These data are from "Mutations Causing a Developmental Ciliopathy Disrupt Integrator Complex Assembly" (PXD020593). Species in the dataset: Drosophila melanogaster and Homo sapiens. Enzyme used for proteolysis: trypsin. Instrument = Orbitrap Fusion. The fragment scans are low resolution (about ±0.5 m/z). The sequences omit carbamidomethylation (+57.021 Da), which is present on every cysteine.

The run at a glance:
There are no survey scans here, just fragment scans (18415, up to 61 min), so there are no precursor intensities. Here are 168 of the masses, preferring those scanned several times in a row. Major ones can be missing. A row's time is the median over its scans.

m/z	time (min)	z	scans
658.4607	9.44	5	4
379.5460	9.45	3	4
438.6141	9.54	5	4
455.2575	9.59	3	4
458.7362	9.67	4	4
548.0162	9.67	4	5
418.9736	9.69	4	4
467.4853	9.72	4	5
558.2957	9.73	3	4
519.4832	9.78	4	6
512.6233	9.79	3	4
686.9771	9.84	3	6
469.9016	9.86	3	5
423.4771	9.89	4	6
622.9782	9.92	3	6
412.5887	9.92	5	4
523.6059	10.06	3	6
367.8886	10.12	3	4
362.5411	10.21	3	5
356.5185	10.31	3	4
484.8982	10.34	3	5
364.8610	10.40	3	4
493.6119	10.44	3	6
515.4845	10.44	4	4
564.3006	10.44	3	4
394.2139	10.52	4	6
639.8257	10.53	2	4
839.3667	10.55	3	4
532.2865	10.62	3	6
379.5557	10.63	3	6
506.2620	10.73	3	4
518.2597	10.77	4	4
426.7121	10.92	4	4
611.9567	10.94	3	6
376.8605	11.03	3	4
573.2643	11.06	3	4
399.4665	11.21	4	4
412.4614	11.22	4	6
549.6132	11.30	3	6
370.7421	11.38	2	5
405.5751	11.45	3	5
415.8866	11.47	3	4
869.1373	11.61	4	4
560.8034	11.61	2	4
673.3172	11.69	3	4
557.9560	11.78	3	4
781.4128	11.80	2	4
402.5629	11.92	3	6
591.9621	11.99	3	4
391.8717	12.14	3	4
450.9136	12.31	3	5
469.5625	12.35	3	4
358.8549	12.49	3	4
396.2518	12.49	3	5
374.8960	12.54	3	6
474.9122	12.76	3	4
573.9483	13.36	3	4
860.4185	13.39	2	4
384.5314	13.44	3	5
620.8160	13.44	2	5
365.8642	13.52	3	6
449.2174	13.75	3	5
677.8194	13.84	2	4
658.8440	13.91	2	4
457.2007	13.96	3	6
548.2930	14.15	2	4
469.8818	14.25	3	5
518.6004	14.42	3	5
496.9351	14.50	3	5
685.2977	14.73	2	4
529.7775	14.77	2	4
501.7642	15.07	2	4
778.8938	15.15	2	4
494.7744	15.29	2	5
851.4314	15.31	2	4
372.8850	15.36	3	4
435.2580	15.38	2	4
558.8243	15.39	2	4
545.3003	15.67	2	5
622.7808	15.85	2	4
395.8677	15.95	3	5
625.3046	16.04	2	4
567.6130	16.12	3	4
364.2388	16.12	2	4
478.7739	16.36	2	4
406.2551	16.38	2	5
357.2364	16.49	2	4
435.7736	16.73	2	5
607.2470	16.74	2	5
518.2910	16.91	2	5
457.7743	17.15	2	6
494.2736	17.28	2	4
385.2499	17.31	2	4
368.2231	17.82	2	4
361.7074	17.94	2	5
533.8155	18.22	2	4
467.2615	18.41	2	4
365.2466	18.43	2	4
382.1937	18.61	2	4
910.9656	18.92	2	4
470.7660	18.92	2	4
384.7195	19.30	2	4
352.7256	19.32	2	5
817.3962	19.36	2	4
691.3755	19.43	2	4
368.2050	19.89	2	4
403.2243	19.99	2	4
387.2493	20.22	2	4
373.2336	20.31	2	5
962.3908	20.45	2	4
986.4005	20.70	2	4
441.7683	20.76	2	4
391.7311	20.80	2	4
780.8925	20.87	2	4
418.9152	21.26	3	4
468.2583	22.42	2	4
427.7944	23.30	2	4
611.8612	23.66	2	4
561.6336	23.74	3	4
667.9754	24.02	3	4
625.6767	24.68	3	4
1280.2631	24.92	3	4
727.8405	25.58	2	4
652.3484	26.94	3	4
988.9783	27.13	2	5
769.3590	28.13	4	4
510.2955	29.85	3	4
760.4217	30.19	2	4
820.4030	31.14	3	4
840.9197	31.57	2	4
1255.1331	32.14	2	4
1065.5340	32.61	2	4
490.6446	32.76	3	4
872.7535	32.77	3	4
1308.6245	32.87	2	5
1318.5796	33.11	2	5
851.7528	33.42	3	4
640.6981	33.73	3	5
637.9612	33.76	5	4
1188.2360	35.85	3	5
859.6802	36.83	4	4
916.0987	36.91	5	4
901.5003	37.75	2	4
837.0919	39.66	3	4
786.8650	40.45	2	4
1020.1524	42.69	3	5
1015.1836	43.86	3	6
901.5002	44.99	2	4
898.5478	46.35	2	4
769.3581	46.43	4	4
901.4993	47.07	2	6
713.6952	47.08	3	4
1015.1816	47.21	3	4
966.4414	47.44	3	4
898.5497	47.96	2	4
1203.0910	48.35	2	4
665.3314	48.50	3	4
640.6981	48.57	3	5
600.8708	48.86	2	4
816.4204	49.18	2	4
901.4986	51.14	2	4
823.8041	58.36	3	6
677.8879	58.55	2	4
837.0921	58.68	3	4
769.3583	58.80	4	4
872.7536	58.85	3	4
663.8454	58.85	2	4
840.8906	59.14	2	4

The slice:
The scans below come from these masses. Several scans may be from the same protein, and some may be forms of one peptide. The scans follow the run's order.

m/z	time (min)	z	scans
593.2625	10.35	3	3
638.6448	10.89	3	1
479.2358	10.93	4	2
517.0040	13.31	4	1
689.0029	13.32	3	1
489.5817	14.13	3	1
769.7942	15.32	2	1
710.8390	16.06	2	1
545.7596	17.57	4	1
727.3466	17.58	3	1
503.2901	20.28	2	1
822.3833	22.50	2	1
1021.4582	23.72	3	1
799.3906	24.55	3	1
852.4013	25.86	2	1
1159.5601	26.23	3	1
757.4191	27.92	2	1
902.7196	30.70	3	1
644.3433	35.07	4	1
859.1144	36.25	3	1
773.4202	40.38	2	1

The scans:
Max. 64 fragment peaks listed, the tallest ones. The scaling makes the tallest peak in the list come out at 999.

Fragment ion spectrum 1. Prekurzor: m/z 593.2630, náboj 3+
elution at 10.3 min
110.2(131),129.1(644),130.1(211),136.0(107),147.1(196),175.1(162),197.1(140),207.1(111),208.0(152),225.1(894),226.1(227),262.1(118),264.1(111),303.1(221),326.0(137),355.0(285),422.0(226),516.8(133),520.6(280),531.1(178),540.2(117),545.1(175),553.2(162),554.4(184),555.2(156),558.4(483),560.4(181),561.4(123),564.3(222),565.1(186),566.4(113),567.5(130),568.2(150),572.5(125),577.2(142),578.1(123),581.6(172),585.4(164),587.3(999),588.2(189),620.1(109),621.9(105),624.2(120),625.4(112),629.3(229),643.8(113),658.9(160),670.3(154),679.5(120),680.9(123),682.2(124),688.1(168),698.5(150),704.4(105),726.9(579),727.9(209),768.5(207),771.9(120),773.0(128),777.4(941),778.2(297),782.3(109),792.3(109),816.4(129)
Peaks accounted for: parent-H2O+++ (587.3); y13++ (777.4); b2 (225.1); y1-H2O (129.1); y12++ (726.9); b11++ (629.3); y3 (422.0); y1 (147.1); y11++ (698.5); a2 (197.1); b3 (326.0); imm H (110.2); b14++ (816.4); y2 (262.1); b2-H2O (207.1)
Proposed peptides:
1) SHTGERPFGCQVCDK (firm)

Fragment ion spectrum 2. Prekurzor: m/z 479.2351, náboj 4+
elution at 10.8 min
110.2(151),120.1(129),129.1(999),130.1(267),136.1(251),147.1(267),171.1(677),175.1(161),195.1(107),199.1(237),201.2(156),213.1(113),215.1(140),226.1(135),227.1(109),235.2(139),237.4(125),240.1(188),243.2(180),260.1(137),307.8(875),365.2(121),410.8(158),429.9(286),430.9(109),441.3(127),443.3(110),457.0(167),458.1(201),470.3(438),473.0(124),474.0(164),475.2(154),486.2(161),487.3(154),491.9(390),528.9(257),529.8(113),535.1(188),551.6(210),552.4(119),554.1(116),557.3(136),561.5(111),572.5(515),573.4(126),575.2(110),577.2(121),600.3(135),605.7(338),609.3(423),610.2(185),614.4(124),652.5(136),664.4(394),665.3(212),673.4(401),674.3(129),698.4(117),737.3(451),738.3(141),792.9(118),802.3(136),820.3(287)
Peaks accounted for: y5++ (307.8); a2 (171.1); y12++ (737.3); y10++ (609.3); y11++ (673.4); y12+++ (491.9); y15+++ (605.7); y7++ (429.9); b9++ (528.9); b2 (199.1); y1 (175.1); y2-NH3 (215.1); b4 (441.3); y5 (614.4)
Proposed peptides:
1) VVLEKQDEDEDERPGR (firm)

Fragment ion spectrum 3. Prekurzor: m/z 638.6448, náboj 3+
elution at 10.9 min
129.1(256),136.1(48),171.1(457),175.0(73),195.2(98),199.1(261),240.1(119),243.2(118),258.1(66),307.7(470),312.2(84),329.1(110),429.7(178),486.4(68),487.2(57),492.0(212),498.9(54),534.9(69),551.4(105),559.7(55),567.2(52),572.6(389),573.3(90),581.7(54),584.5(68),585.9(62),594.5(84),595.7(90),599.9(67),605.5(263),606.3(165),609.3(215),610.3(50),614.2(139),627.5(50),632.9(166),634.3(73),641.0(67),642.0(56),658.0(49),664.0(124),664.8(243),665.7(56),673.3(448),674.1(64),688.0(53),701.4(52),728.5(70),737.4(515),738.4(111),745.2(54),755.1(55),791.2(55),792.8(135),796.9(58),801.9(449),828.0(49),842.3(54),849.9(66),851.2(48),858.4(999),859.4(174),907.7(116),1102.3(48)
Same neutral mass as scan 2, at another charge and at about the same time. Shared peaks include scan 2's y1, y5, y5++, y7++, y10++, y11++, y12++ and y12+++.
Peaks accounted for: y7 or y14++ (858.4); y12++ (737.4); y5++ (307.7); a2 (171.1); y13++ (801.9); y11++ (673.3); y14+++ (572.6); b2 (199.1); y10++ (609.3); y12+++ (492.0); y7++ (429.7); parent-H2O+++ (632.9); y5 (614.2); y4++ (243.2); y15++ (907.7); y3 (329.1); b5-H2O or y9++ (551.4); b3 (312.2); y1 (175.0); y9 (1102.3)
Proposed peptides:
1) VVLEKQDEDEDERPGR (firm)

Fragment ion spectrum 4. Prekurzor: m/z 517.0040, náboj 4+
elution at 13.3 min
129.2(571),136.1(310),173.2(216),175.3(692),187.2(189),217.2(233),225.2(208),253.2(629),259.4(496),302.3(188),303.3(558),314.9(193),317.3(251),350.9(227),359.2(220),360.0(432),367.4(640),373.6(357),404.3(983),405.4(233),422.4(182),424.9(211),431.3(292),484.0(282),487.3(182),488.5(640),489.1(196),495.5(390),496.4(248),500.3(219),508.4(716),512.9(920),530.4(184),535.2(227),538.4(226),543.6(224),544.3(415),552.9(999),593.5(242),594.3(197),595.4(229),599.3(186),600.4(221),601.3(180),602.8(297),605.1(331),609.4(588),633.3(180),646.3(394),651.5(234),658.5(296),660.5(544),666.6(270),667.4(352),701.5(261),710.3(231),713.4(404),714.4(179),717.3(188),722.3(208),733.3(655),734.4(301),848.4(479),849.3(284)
Peaks accounted for: b9++ (552.9); y3 (404.3); parent-H2O++++ (512.9); y1 (175.3); y6 (733.3); y6++ (367.4); b2 (253.2); b10++ (609.4); y2 (303.3); y11++ (660.5); y4++ (259.4); y7 (848.4); y5 (646.3); y15+++ (605.1); y6 isotope (734.4); y10++ (602.8); b7++ (431.3); y7 isotope (849.3); b12-H2O++ (701.5); b5++ (317.3); y3 isotope (405.4); b12++ (710.3); y9++ (538.4); b10-H2O++ (600.4); y4-NH3 (500.3); y7++ (424.9); a2 (225.2); y12++ (717.3); b5 (633.3)
Proposed peptides:
1) DHKDHIDENLDSELTKR (firm)

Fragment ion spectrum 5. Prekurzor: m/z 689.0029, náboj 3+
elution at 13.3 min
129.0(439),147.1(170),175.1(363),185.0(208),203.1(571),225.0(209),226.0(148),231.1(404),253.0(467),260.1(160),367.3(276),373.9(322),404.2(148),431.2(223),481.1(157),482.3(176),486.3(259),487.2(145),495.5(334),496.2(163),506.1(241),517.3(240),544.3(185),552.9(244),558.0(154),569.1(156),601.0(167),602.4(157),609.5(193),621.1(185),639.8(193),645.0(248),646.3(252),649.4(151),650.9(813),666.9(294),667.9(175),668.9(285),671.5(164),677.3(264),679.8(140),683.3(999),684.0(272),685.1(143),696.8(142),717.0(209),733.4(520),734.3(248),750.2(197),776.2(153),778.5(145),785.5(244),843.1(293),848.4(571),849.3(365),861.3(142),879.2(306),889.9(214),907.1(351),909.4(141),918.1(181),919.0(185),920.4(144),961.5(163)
The same neutral mass as scan 4, at another charge and at about the same time. The peaks in common include that scan's b10++, y1, y3, y5, y6, y6++, y7 and y12++.
Peaks accounted for: parent-H2O+++ (683.3); y16+++ (650.9); y7 (848.4); y6 (733.4); b2 (253.0); y7 isotope (849.3); y1 (175.1); y15++ (907.1); b8++ (495.5); b6++ (373.9); b11++ (666.9); y14++ (843.1); y6++ (367.3); y5 (646.3); y6 isotope (734.3); y13++ (785.5); b9++ (552.9); y4 (517.3); b7++ (431.2); a2 (225.0); y12++ (717.0); b10++ (609.5); y8 (961.5); b4 (496.2); y8++ (481.1); y3 (404.2); b7 (861.3)
Proposed peptides:
1) DHKDHIDENLDSELTKR (firm)

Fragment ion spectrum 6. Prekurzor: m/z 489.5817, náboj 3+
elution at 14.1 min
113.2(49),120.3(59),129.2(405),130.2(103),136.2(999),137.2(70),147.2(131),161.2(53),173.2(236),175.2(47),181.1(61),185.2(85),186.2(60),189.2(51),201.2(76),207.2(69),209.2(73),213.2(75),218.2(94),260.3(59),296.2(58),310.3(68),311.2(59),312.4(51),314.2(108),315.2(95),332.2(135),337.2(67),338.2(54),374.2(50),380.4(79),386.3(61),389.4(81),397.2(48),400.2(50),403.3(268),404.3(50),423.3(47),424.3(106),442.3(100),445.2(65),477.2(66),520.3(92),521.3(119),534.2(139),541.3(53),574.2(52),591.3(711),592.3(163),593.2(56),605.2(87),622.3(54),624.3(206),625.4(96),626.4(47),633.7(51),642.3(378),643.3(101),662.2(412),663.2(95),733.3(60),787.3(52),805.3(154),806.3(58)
Peaks accounted for: imm Y (136.2); y6 (591.3); y7 (662.2); y1-H2O (129.2); b6 (642.3); y4 or b7++ (403.3); a2 (173.2); b6-H2O (624.3); y6 isotope (592.3); b7 (805.3); y5 (534.2); y3 (332.2); y1 (147.2); y10++ (521.3); y3-H2O (314.2); b6 isotope (643.3); y7 isotope (663.2); y2 (218.2); b7 isotope (806.3); b5 (541.3)
Proposed peptides:
1) SLKPDTYAGMANAK (firm)

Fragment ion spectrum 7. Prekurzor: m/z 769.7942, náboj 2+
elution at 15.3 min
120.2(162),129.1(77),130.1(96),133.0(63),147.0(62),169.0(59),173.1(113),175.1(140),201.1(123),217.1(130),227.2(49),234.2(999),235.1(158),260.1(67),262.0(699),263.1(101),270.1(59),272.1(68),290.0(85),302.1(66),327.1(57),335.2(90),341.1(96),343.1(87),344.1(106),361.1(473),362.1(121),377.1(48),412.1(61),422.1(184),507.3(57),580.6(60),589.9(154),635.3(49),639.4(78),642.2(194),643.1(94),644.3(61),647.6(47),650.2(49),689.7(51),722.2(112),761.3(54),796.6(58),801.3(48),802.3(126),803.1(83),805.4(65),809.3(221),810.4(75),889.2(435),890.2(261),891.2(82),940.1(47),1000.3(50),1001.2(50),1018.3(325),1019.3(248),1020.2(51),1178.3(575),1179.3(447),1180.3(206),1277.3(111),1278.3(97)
Peaks accounted for: a2 (234.2); b2 (262.0); y9 (1178.3); b3 (361.1); y9 isotope (1179.3); y7 (889.2); y8 (1018.3); y7 isotope (890.2); y8 isotope (1019.3); y5 (642.2); y3 (422.1); imm F (120.2); y9++ (589.9); y1 (175.1); y6 (802.3); b3 isotope (362.1); y10 (1277.3); b3-NH3 (344.1); y10 isotope (1278.3); y5 isotope (643.1); y2 (335.2); b3-H2O (343.1); y6 isotope (803.1); y10++ (639.4); y8-H2O (1000.3); b5 (650.2)
Proposed peptides:
1) NFVCESCGYSCR (firm)

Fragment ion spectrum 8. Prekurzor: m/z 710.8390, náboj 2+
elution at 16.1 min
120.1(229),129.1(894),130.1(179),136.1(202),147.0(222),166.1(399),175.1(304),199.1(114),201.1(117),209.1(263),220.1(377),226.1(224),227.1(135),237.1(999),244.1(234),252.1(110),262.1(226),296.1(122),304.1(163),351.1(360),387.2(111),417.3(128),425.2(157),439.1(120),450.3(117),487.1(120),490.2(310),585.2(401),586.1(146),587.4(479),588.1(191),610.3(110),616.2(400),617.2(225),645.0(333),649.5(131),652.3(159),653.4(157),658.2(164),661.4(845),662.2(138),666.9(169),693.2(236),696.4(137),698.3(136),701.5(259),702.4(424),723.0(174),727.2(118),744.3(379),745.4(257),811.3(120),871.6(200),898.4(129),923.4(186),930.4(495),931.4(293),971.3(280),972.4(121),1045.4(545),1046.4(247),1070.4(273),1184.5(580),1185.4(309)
Peaks accounted for: b2 (237.1); y1-H2O (129.1); y10++ (661.4); y9 (1184.5); y4 (585.2); b3 (351.1); y9 isotope (1185.4); y7 (971.3); y8 (1070.4); a2 (209.1); y2-H2O (244.1); y2 (262.1); y1 (147.0); imm Y (136.1); y3 (425.2); y4 isotope (586.1); y5 (698.3); y7 isotope (972.4); y6 (811.3); b4 (450.3); b5 (610.3)
Proposed peptides:
1) VHNVCLICYDK (firm)

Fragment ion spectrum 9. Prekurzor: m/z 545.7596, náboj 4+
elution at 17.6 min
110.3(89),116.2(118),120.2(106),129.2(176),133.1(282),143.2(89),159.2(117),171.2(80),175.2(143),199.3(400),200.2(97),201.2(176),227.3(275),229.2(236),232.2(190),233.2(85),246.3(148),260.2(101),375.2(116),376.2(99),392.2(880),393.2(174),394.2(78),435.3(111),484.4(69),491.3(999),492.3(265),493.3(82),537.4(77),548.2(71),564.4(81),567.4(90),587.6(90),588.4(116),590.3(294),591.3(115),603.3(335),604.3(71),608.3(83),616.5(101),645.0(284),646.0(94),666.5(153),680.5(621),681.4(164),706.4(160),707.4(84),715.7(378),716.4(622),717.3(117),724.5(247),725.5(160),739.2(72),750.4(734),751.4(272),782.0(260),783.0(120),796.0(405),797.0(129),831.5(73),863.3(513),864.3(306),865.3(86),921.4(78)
Peaks accounted for: y4 (491.3); y3 (392.2); y6 (750.4); b13++ (680.5); b15++ (796.0); a2 (199.3); b14++ (715.7); y5 or b5-H2O (590.3); b12++ (645.0); b2 (227.3); y6 isotope (751.4); y4 isotope (492.3); y2 (232.2); y3 isotope (393.2); y4++ (246.3); y1 (175.2); y3-NH3 (375.2); b11++ (616.5); imm H (110.3)
Proposed peptides:
1) LLDEHMVQAHGGAACVVCGR (firm)

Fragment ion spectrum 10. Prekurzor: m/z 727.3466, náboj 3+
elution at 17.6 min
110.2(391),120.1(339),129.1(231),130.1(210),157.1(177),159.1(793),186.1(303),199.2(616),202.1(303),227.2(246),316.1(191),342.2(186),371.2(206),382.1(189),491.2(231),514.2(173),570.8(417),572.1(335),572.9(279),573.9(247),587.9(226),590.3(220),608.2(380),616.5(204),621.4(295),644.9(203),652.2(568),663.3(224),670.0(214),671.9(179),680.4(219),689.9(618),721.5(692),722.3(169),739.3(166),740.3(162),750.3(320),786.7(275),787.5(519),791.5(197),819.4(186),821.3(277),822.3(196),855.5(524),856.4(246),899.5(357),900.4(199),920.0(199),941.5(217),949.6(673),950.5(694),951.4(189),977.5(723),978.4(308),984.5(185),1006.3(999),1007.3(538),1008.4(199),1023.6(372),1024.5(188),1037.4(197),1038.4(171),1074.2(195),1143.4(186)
Same neutral mass as scan 9, at another charge and at about the same time. The peaks in common include that scan's b2, b11++, b12++, b13++, y4 and y6.
Peaks accounted for: y10 (1006.3); y18++ (977.5); y9 (949.6); y19+++ (689.9); a2 (199.2); y18+++ (652.2); y10 isotope (1007.3); y16++ (855.5); y16+++ (570.8); imm H (110.2); b5 or y12++ (608.2); y11++ (572.1); y6 (750.3); y7 (821.3); y15++ or b15-H2O++ (786.7); b2 (227.2); y4 (491.2); b10++ (587.9); y5 (590.3); b13++ (680.4); b11++ (616.5); b12++ (644.9); y17++ (920.0); b9 (1037.4); y11+++ (382.1); y11 (1143.4); b3 (342.2); y1-H2O (157.1); b6 (739.3)
Proposed peptides:
1) LLDEHMVQAHGGAACVVCGR (firm)

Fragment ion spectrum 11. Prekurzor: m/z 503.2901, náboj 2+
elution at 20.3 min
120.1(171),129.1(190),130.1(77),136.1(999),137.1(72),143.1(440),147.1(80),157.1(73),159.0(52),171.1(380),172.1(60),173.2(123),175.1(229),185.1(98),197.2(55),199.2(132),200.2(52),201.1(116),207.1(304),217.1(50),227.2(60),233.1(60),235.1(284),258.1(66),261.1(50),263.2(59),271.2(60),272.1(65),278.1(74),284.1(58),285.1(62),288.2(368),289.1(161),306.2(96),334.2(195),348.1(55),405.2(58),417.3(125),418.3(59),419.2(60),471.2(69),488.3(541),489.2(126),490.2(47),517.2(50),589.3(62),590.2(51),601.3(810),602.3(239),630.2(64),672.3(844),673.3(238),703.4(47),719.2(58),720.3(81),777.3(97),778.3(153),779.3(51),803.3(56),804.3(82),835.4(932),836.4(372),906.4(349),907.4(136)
Peaks accounted for: imm Y (136.1); y7 (835.4); y6 (672.3); y5 (601.3); y4 (488.3); a2 (143.1); b2 (171.1); y7 isotope (836.4); y2 (288.2); y8 (906.4); y5 isotope (602.3); y6 isotope (673.3); y1 (175.1); b3 (334.2); y8 isotope (907.4); y4 isotope (489.2); y3 (417.3); a3 (306.2); y1-H2O (157.1); y4-NH3 (471.2); b6 (589.3); y2-NH3 (271.2); b4 (405.2)
Proposed peptides:
1) VAYALAEIR (firm)

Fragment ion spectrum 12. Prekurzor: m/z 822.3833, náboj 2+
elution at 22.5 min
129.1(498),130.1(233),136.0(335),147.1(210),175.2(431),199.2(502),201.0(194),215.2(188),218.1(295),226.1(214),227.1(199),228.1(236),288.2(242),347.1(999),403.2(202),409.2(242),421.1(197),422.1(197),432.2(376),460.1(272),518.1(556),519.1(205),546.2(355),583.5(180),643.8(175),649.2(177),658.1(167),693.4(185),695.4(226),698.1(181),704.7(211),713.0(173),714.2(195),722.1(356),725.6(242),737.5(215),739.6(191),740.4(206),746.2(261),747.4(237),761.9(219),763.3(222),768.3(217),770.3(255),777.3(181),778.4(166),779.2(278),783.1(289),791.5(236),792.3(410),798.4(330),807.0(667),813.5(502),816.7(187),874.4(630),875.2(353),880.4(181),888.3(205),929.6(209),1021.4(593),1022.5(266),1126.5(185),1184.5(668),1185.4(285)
Peaks accounted for: b3 (347.1); y9 (1184.5); y7 (874.4); y8 (1021.4); parent-H2O++ (813.5); y1 (175.2); a4 (432.2); y4 (546.2); y7 isotope (875.2); imm Y (136.0); b2 (218.1); y9 isotope (1185.4); b4 (460.1); y8 isotope (1022.5); y6 (746.2); b6 (770.3); y3 (409.2); b7-H2O (880.4)
Proposed peptides:
1) CGEIYFQSLHSFR (firm)

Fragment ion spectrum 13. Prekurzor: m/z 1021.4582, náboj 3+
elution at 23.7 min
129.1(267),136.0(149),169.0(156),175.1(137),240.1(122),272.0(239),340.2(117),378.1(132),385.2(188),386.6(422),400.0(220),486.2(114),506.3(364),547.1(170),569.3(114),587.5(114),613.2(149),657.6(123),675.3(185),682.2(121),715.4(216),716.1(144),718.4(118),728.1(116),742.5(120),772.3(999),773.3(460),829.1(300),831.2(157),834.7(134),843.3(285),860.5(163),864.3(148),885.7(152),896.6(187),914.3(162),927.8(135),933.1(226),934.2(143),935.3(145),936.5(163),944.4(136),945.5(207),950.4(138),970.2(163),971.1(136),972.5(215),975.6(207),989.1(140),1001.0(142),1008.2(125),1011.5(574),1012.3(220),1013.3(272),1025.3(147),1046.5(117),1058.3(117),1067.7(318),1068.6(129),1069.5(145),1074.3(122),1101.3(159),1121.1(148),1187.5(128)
Peaks accounted for: y6 (772.3); y9 (1011.5); y6 isotope (773.3); y6++ (386.6); y9++ (506.3); b7 or y15-NH3++ (829.1); y7 (843.3); y2 (272.0); y3 (400.0); y25+++ (945.5); b3 (385.2); y5 (675.3); y4 (547.1); y8 (914.3); y1 (175.1); b8 (944.4); b10 (1187.5); b6 (682.2); b5 (569.3)
Proposed peptides:
1) VERPSIFDENSDSETDDDPAAPQFQPR (firm)

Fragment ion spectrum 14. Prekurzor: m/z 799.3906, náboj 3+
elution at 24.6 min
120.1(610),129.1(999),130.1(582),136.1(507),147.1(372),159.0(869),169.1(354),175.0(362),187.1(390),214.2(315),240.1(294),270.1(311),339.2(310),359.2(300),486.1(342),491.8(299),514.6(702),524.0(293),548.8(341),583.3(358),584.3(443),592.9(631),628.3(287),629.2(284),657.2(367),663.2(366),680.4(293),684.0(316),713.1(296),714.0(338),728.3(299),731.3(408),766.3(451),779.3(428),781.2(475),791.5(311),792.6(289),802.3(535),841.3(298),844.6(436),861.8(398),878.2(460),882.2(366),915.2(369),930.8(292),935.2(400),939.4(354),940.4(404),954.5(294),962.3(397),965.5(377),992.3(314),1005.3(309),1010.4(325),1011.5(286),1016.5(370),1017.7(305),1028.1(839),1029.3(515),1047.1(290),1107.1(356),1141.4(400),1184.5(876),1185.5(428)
Peaks accounted for: y1-H2O (129.1); y11 (1184.5); b10 (1028.1); y11++ (592.9); b10 isotope (1029.3); y7 (844.6); y11 isotope (1185.5); y6 (731.3); b11 (1141.4); b19++ (962.3); y1 (147.1); y9 (1016.5); y8 (915.2); b9++ (486.1); y9 isotope (1017.7); y3 (359.2); y14++ or y6-H2O (713.1); y12++ (628.3)
Proposed peptides:
1) ETHTDDASNGLAPATALQEDLVK (firm)

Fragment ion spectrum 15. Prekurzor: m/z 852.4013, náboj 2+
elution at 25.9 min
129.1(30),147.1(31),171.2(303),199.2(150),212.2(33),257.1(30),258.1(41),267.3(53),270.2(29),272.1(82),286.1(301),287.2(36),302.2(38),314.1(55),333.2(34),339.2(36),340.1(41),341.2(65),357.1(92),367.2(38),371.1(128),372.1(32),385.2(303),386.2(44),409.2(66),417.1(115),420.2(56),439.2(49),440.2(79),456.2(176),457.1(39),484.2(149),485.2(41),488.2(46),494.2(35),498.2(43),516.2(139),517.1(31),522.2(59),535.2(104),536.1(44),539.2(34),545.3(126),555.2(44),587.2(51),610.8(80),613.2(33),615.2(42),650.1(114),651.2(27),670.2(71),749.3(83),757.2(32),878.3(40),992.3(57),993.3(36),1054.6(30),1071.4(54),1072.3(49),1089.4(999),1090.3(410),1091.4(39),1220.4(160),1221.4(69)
Peaks accounted for: y9 (1089.4); y9 isotope (1090.3); a2 (171.2); a3 (286.1); a5 (456.2); y10 (1220.4); b2 (199.2); b5 (484.2); b4 (371.1); y9++ (545.3); y5 (650.1); y4 (535.2); y6 (749.3); y10++ (610.8); y10 isotope (1221.4); y8 (992.3); y3 (420.2); b3 (314.1); y9-H2O (1071.4); a6 (587.2); y4 isotope (536.1); b6 (615.2); b5 isotope (485.2); y7 (878.3); y8 isotope (993.3); y2 (333.2); b4 isotope (372.1); y1 (147.1); y5 isotope (651.2)
Proposed peptides:
1) VVDGLMPNEVDDSWK (firm)

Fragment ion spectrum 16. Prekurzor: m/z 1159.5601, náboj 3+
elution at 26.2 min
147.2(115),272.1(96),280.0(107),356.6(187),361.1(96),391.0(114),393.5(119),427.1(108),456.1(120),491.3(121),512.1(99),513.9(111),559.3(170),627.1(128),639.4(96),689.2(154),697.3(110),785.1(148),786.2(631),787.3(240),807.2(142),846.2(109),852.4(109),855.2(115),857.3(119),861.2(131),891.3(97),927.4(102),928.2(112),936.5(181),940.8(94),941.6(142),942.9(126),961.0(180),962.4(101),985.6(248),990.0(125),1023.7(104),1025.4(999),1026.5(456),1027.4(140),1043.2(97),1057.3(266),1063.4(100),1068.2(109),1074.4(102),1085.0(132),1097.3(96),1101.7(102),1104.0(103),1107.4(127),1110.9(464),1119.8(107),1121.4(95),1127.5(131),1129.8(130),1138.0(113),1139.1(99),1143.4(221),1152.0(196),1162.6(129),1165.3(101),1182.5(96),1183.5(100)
Peaks accounted for: y11 (1025.4); y8 (786.2); y11 isotope (1026.5); y22++ (985.6); y8 isotope (787.3); b17++ (961.0); y7 (689.2); y19++ (807.2); y9 (857.3); y10 (928.2); y13 (1183.5); y2 (272.1)
Proposed peptides:
1) GNYTMFDNVIRPVPMQGGSTGASAPAAPSSTAAPR (good)

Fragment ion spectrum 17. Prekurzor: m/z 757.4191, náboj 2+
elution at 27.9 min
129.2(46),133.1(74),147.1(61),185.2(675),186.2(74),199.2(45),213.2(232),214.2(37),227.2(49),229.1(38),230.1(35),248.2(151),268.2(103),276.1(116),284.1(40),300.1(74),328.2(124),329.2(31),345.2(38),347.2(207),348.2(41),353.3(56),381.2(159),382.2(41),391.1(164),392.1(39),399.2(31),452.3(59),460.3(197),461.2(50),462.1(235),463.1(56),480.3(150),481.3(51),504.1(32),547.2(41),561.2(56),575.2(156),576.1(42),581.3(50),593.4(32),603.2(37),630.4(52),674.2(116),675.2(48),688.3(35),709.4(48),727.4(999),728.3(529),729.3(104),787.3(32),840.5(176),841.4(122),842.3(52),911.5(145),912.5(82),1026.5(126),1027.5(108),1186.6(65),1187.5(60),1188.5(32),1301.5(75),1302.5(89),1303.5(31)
Peaks accounted for: y7 (727.4); a2 (185.2); y7 isotope (728.3); b2 (213.2); y3 (347.2); y4 (460.3); y8 (840.5); a5 (575.2); y2 (248.2); y9 (911.5); y10 (1026.5); b3 (328.2); y8 isotope (841.4); b6 (674.2); y9 isotope (912.5); y12 (1301.5); a3 (300.1); y11 (1186.6); y1 (147.1); y11 isotope (1187.5); y6 (630.4); y4 isotope (461.2); y7-H2O (709.4); b6 isotope (675.2); b5 (603.2); b7 (787.3)
Proposed peptides:
1) VIDCDALPGILVTK (firm)

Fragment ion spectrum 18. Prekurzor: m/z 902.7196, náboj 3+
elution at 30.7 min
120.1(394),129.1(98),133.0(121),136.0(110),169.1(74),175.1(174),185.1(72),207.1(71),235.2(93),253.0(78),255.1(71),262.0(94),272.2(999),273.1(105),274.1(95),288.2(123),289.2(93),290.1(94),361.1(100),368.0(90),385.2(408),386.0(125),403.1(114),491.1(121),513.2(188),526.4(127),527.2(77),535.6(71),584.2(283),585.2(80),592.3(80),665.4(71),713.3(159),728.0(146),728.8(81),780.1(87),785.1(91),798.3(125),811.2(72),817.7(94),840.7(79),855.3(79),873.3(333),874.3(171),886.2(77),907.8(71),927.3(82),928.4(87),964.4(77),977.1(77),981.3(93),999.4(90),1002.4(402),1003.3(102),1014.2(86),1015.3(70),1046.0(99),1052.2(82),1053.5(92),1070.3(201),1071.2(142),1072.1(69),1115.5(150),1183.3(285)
Peaks accounted for: y2 (272.2); y3 (385.2); y8 (1002.4); imm F (120.1); y7 (873.3); b12 (1183.3); y5 (584.2); b11 (1070.3); y4 (513.2); y1 (175.1); y7 isotope (874.3); y6 (713.3); y9 (1115.5); b11 isotope (1071.2); b7 (798.3); y3 isotope (386.0); y8 isotope (1003.3); b3 (368.0); b7-H2O (780.1); b11-H2O (1052.2); b12++ (592.3); y5 isotope (585.2); b2 (253.0); b11++ (535.6); y2-NH3 (255.1)
Proposed peptides:
1) DHDN[Deamidated]GEEGGSAIFTCLECEAQLPR (good)

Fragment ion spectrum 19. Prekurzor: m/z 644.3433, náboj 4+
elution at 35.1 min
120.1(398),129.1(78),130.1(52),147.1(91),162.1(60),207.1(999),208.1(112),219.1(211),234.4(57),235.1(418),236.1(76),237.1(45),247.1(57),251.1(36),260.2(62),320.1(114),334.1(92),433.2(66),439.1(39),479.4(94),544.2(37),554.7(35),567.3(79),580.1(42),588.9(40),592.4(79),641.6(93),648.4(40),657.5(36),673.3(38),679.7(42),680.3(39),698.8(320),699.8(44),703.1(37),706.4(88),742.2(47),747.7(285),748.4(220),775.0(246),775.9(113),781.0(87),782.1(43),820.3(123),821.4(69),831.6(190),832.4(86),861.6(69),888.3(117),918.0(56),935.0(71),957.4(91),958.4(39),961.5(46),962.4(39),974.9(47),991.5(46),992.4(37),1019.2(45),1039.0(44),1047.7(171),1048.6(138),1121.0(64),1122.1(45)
Peaks accounted for: a2 (207.1); b2 (235.1); imm F (120.1); y18+++ (698.8); y19+++ (747.7); y13++ (775.0); y14++ (831.6); y18++ (1047.7); y7 (820.3); y15++ (888.3); y8++ (479.4); y16+++ (641.6); b3 (334.1); y8 (957.4); y1 (147.1); y12++ (706.4); y20+++ (781.0); y1-H2O (129.1); y7 isotope (821.4); y19++ (1121.0); y2 (260.2); y16++ (961.5); y17++ (1019.2); y8 isotope (958.4); y6 (673.3); y5 (544.2)
Proposed peptides:
1) SFVFGDFLLHVQNIHFENGLLK (firm)

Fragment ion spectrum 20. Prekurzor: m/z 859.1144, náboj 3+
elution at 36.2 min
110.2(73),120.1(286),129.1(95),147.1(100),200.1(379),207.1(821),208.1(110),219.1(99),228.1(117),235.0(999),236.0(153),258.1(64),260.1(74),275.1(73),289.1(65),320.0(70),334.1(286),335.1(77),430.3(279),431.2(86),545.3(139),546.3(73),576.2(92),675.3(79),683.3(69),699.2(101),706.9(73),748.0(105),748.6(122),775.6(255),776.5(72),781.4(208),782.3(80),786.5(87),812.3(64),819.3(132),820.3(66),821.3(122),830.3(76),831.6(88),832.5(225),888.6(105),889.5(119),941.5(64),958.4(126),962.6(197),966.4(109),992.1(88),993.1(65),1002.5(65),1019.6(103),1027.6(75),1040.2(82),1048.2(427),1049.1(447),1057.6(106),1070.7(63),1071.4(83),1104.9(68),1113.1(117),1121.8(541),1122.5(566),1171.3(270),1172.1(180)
Against scan 19, this peptide measures about 0.98 Da heavier. The peaks in common include scan 19's y2, y12++, y15++, y17++, y18++, y18+++, y19+++ and y20+++.
Peaks accounted for: b2 (235.0); a2 (207.1); y19++ (1121.8); y18++ (1048.2); b3 (334.1); imm F (120.1); y4 (430.3); y20++ (1171.3); y13++ (775.6); y20+++ (781.4); y5 (545.3); y8 (958.4); y7 (821.3); y15++ (888.6); y19+++ (748.0); y17++ (1019.6); y18+++ (699.2); y1 (147.1); y1-H2O (129.1); y4 isotope (431.2); y21+++ (830.3); y2 (260.1); y12++ (706.9); y8-NH3 (941.5)
Proposed peptides:
1) SFVFGDFLLHVQNIHFEN[Deamidated]GLLK (firm)

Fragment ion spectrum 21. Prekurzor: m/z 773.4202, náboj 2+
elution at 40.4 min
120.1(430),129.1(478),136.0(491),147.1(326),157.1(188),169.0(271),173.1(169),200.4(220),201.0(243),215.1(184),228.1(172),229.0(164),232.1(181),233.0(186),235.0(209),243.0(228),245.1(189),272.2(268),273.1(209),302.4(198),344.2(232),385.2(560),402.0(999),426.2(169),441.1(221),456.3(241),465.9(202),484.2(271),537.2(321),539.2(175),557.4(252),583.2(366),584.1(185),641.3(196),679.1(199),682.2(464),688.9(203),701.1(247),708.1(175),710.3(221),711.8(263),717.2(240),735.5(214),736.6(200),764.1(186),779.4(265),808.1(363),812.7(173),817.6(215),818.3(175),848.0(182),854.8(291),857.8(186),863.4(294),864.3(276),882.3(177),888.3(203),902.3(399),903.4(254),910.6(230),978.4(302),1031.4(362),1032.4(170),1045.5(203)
Peaks accounted for: b3 (402.0); y3 (385.2); imm Y (136.0); y6 (682.2); y8 (902.3); y5 (583.2); y9 (1031.4); y4 (484.2); y8 isotope (903.4); b6 (701.1); a2 (245.1); y1-H2O (157.1); parent-H2O++ (764.1); y5 isotope (584.1); y9 isotope (1032.4)
Proposed peptides:
1) [Acetyl]-MVELEGYVVVPLR (firm)

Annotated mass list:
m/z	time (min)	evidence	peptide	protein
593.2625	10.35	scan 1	SHTGERPFGCQVCDK	LD35215p (Q9W3J4)
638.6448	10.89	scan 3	VVLEKQDEDEDERPGR	LD35215p (Q9W3J4)
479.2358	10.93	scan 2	VVLEKQDEDEDERPGR	LD35215p (Q9W3J4)
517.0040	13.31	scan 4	DHKDHIDENLDSELTKR	IP09819p (Q4QQ70)
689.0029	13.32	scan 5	DHKDHIDENLDSELTKR	IP09819p (Q4QQ70)
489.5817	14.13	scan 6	SLKPDTYAGMANAK	LD35215p (Q9W3J4)
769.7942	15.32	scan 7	NFVCESCGYSCR	LD35215p (Q9W3J4)
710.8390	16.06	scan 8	VHNVCLICYDK	IP09819p (Q4QQ70)
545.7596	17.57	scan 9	LLDEHMVQAHGGAACVVCGR	LD35215p (Q9W3J4)
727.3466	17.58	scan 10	LLDEHMVQAHGGAACVVCGR	LD35215p (Q9W3J4)
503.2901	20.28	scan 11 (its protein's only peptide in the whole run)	VAYALAEIR	qkr58E-2 (rests on one peptide)
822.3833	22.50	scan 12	CGEIYFQSLHSFR	LD35215p (Q9W3J4)
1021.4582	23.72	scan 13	VERPSIFDENSDSETDDDPAAPQFQPR	FI21110p1 (Q9VYE3)
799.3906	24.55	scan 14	ETHTDDASNGLAPATALQEDLVK	FI03239p (Q9W3R9)
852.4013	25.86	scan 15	VVDGLMPNEVDDSWK	GIP
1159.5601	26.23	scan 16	GNYTMFDNVIRPVPMQGGSTGASAPAAPSSTAAPR	FI03239p (Q9W3R9)
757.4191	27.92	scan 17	VIDCDALPGILVTK	IP09819p (Q4QQ70)
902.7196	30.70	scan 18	DHDN[Deamidated]GEEGGSAIFTCLECEAQLPR	LD35215p (Q9W3J4)
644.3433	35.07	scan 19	SFVFGDFLLHVQNIHFENGLLK	LD35215p (Q9W3J4)
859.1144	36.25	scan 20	SFVFGDFLLHVQNIHFEN[Deamidated]GLLK	LD35215p (Q9W3J4)
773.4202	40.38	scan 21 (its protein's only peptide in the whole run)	[Acetyl]-MVELEGYVVVPLR	Rrp7 (rests on one peptide)

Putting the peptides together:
- Scans 1, 2, 3, 6, 7, 9, 10, 12, 18, 19 and 20: 8 peptides of LD35215p (Dmel\CG2129, Q9W3J4). These scans cover residues 4-30, 40-61, 112-127, 256-279, 282-301, 351-362 and 373-387 of its 465 residues.
- Scans 4, 5, 8 and 17: 3 peptides of IP09819p (Dmel\CG15602, Q4QQ70). These scans cover residues 44-54, 67-80 and 122-138 of its 342 residues.
- Scans 14 and 16: 2 peptides of FI03239p (Dmel\CG1677, Q9W3R9). These scans cover residues 256-278 and 446-480 of its 1000 residues.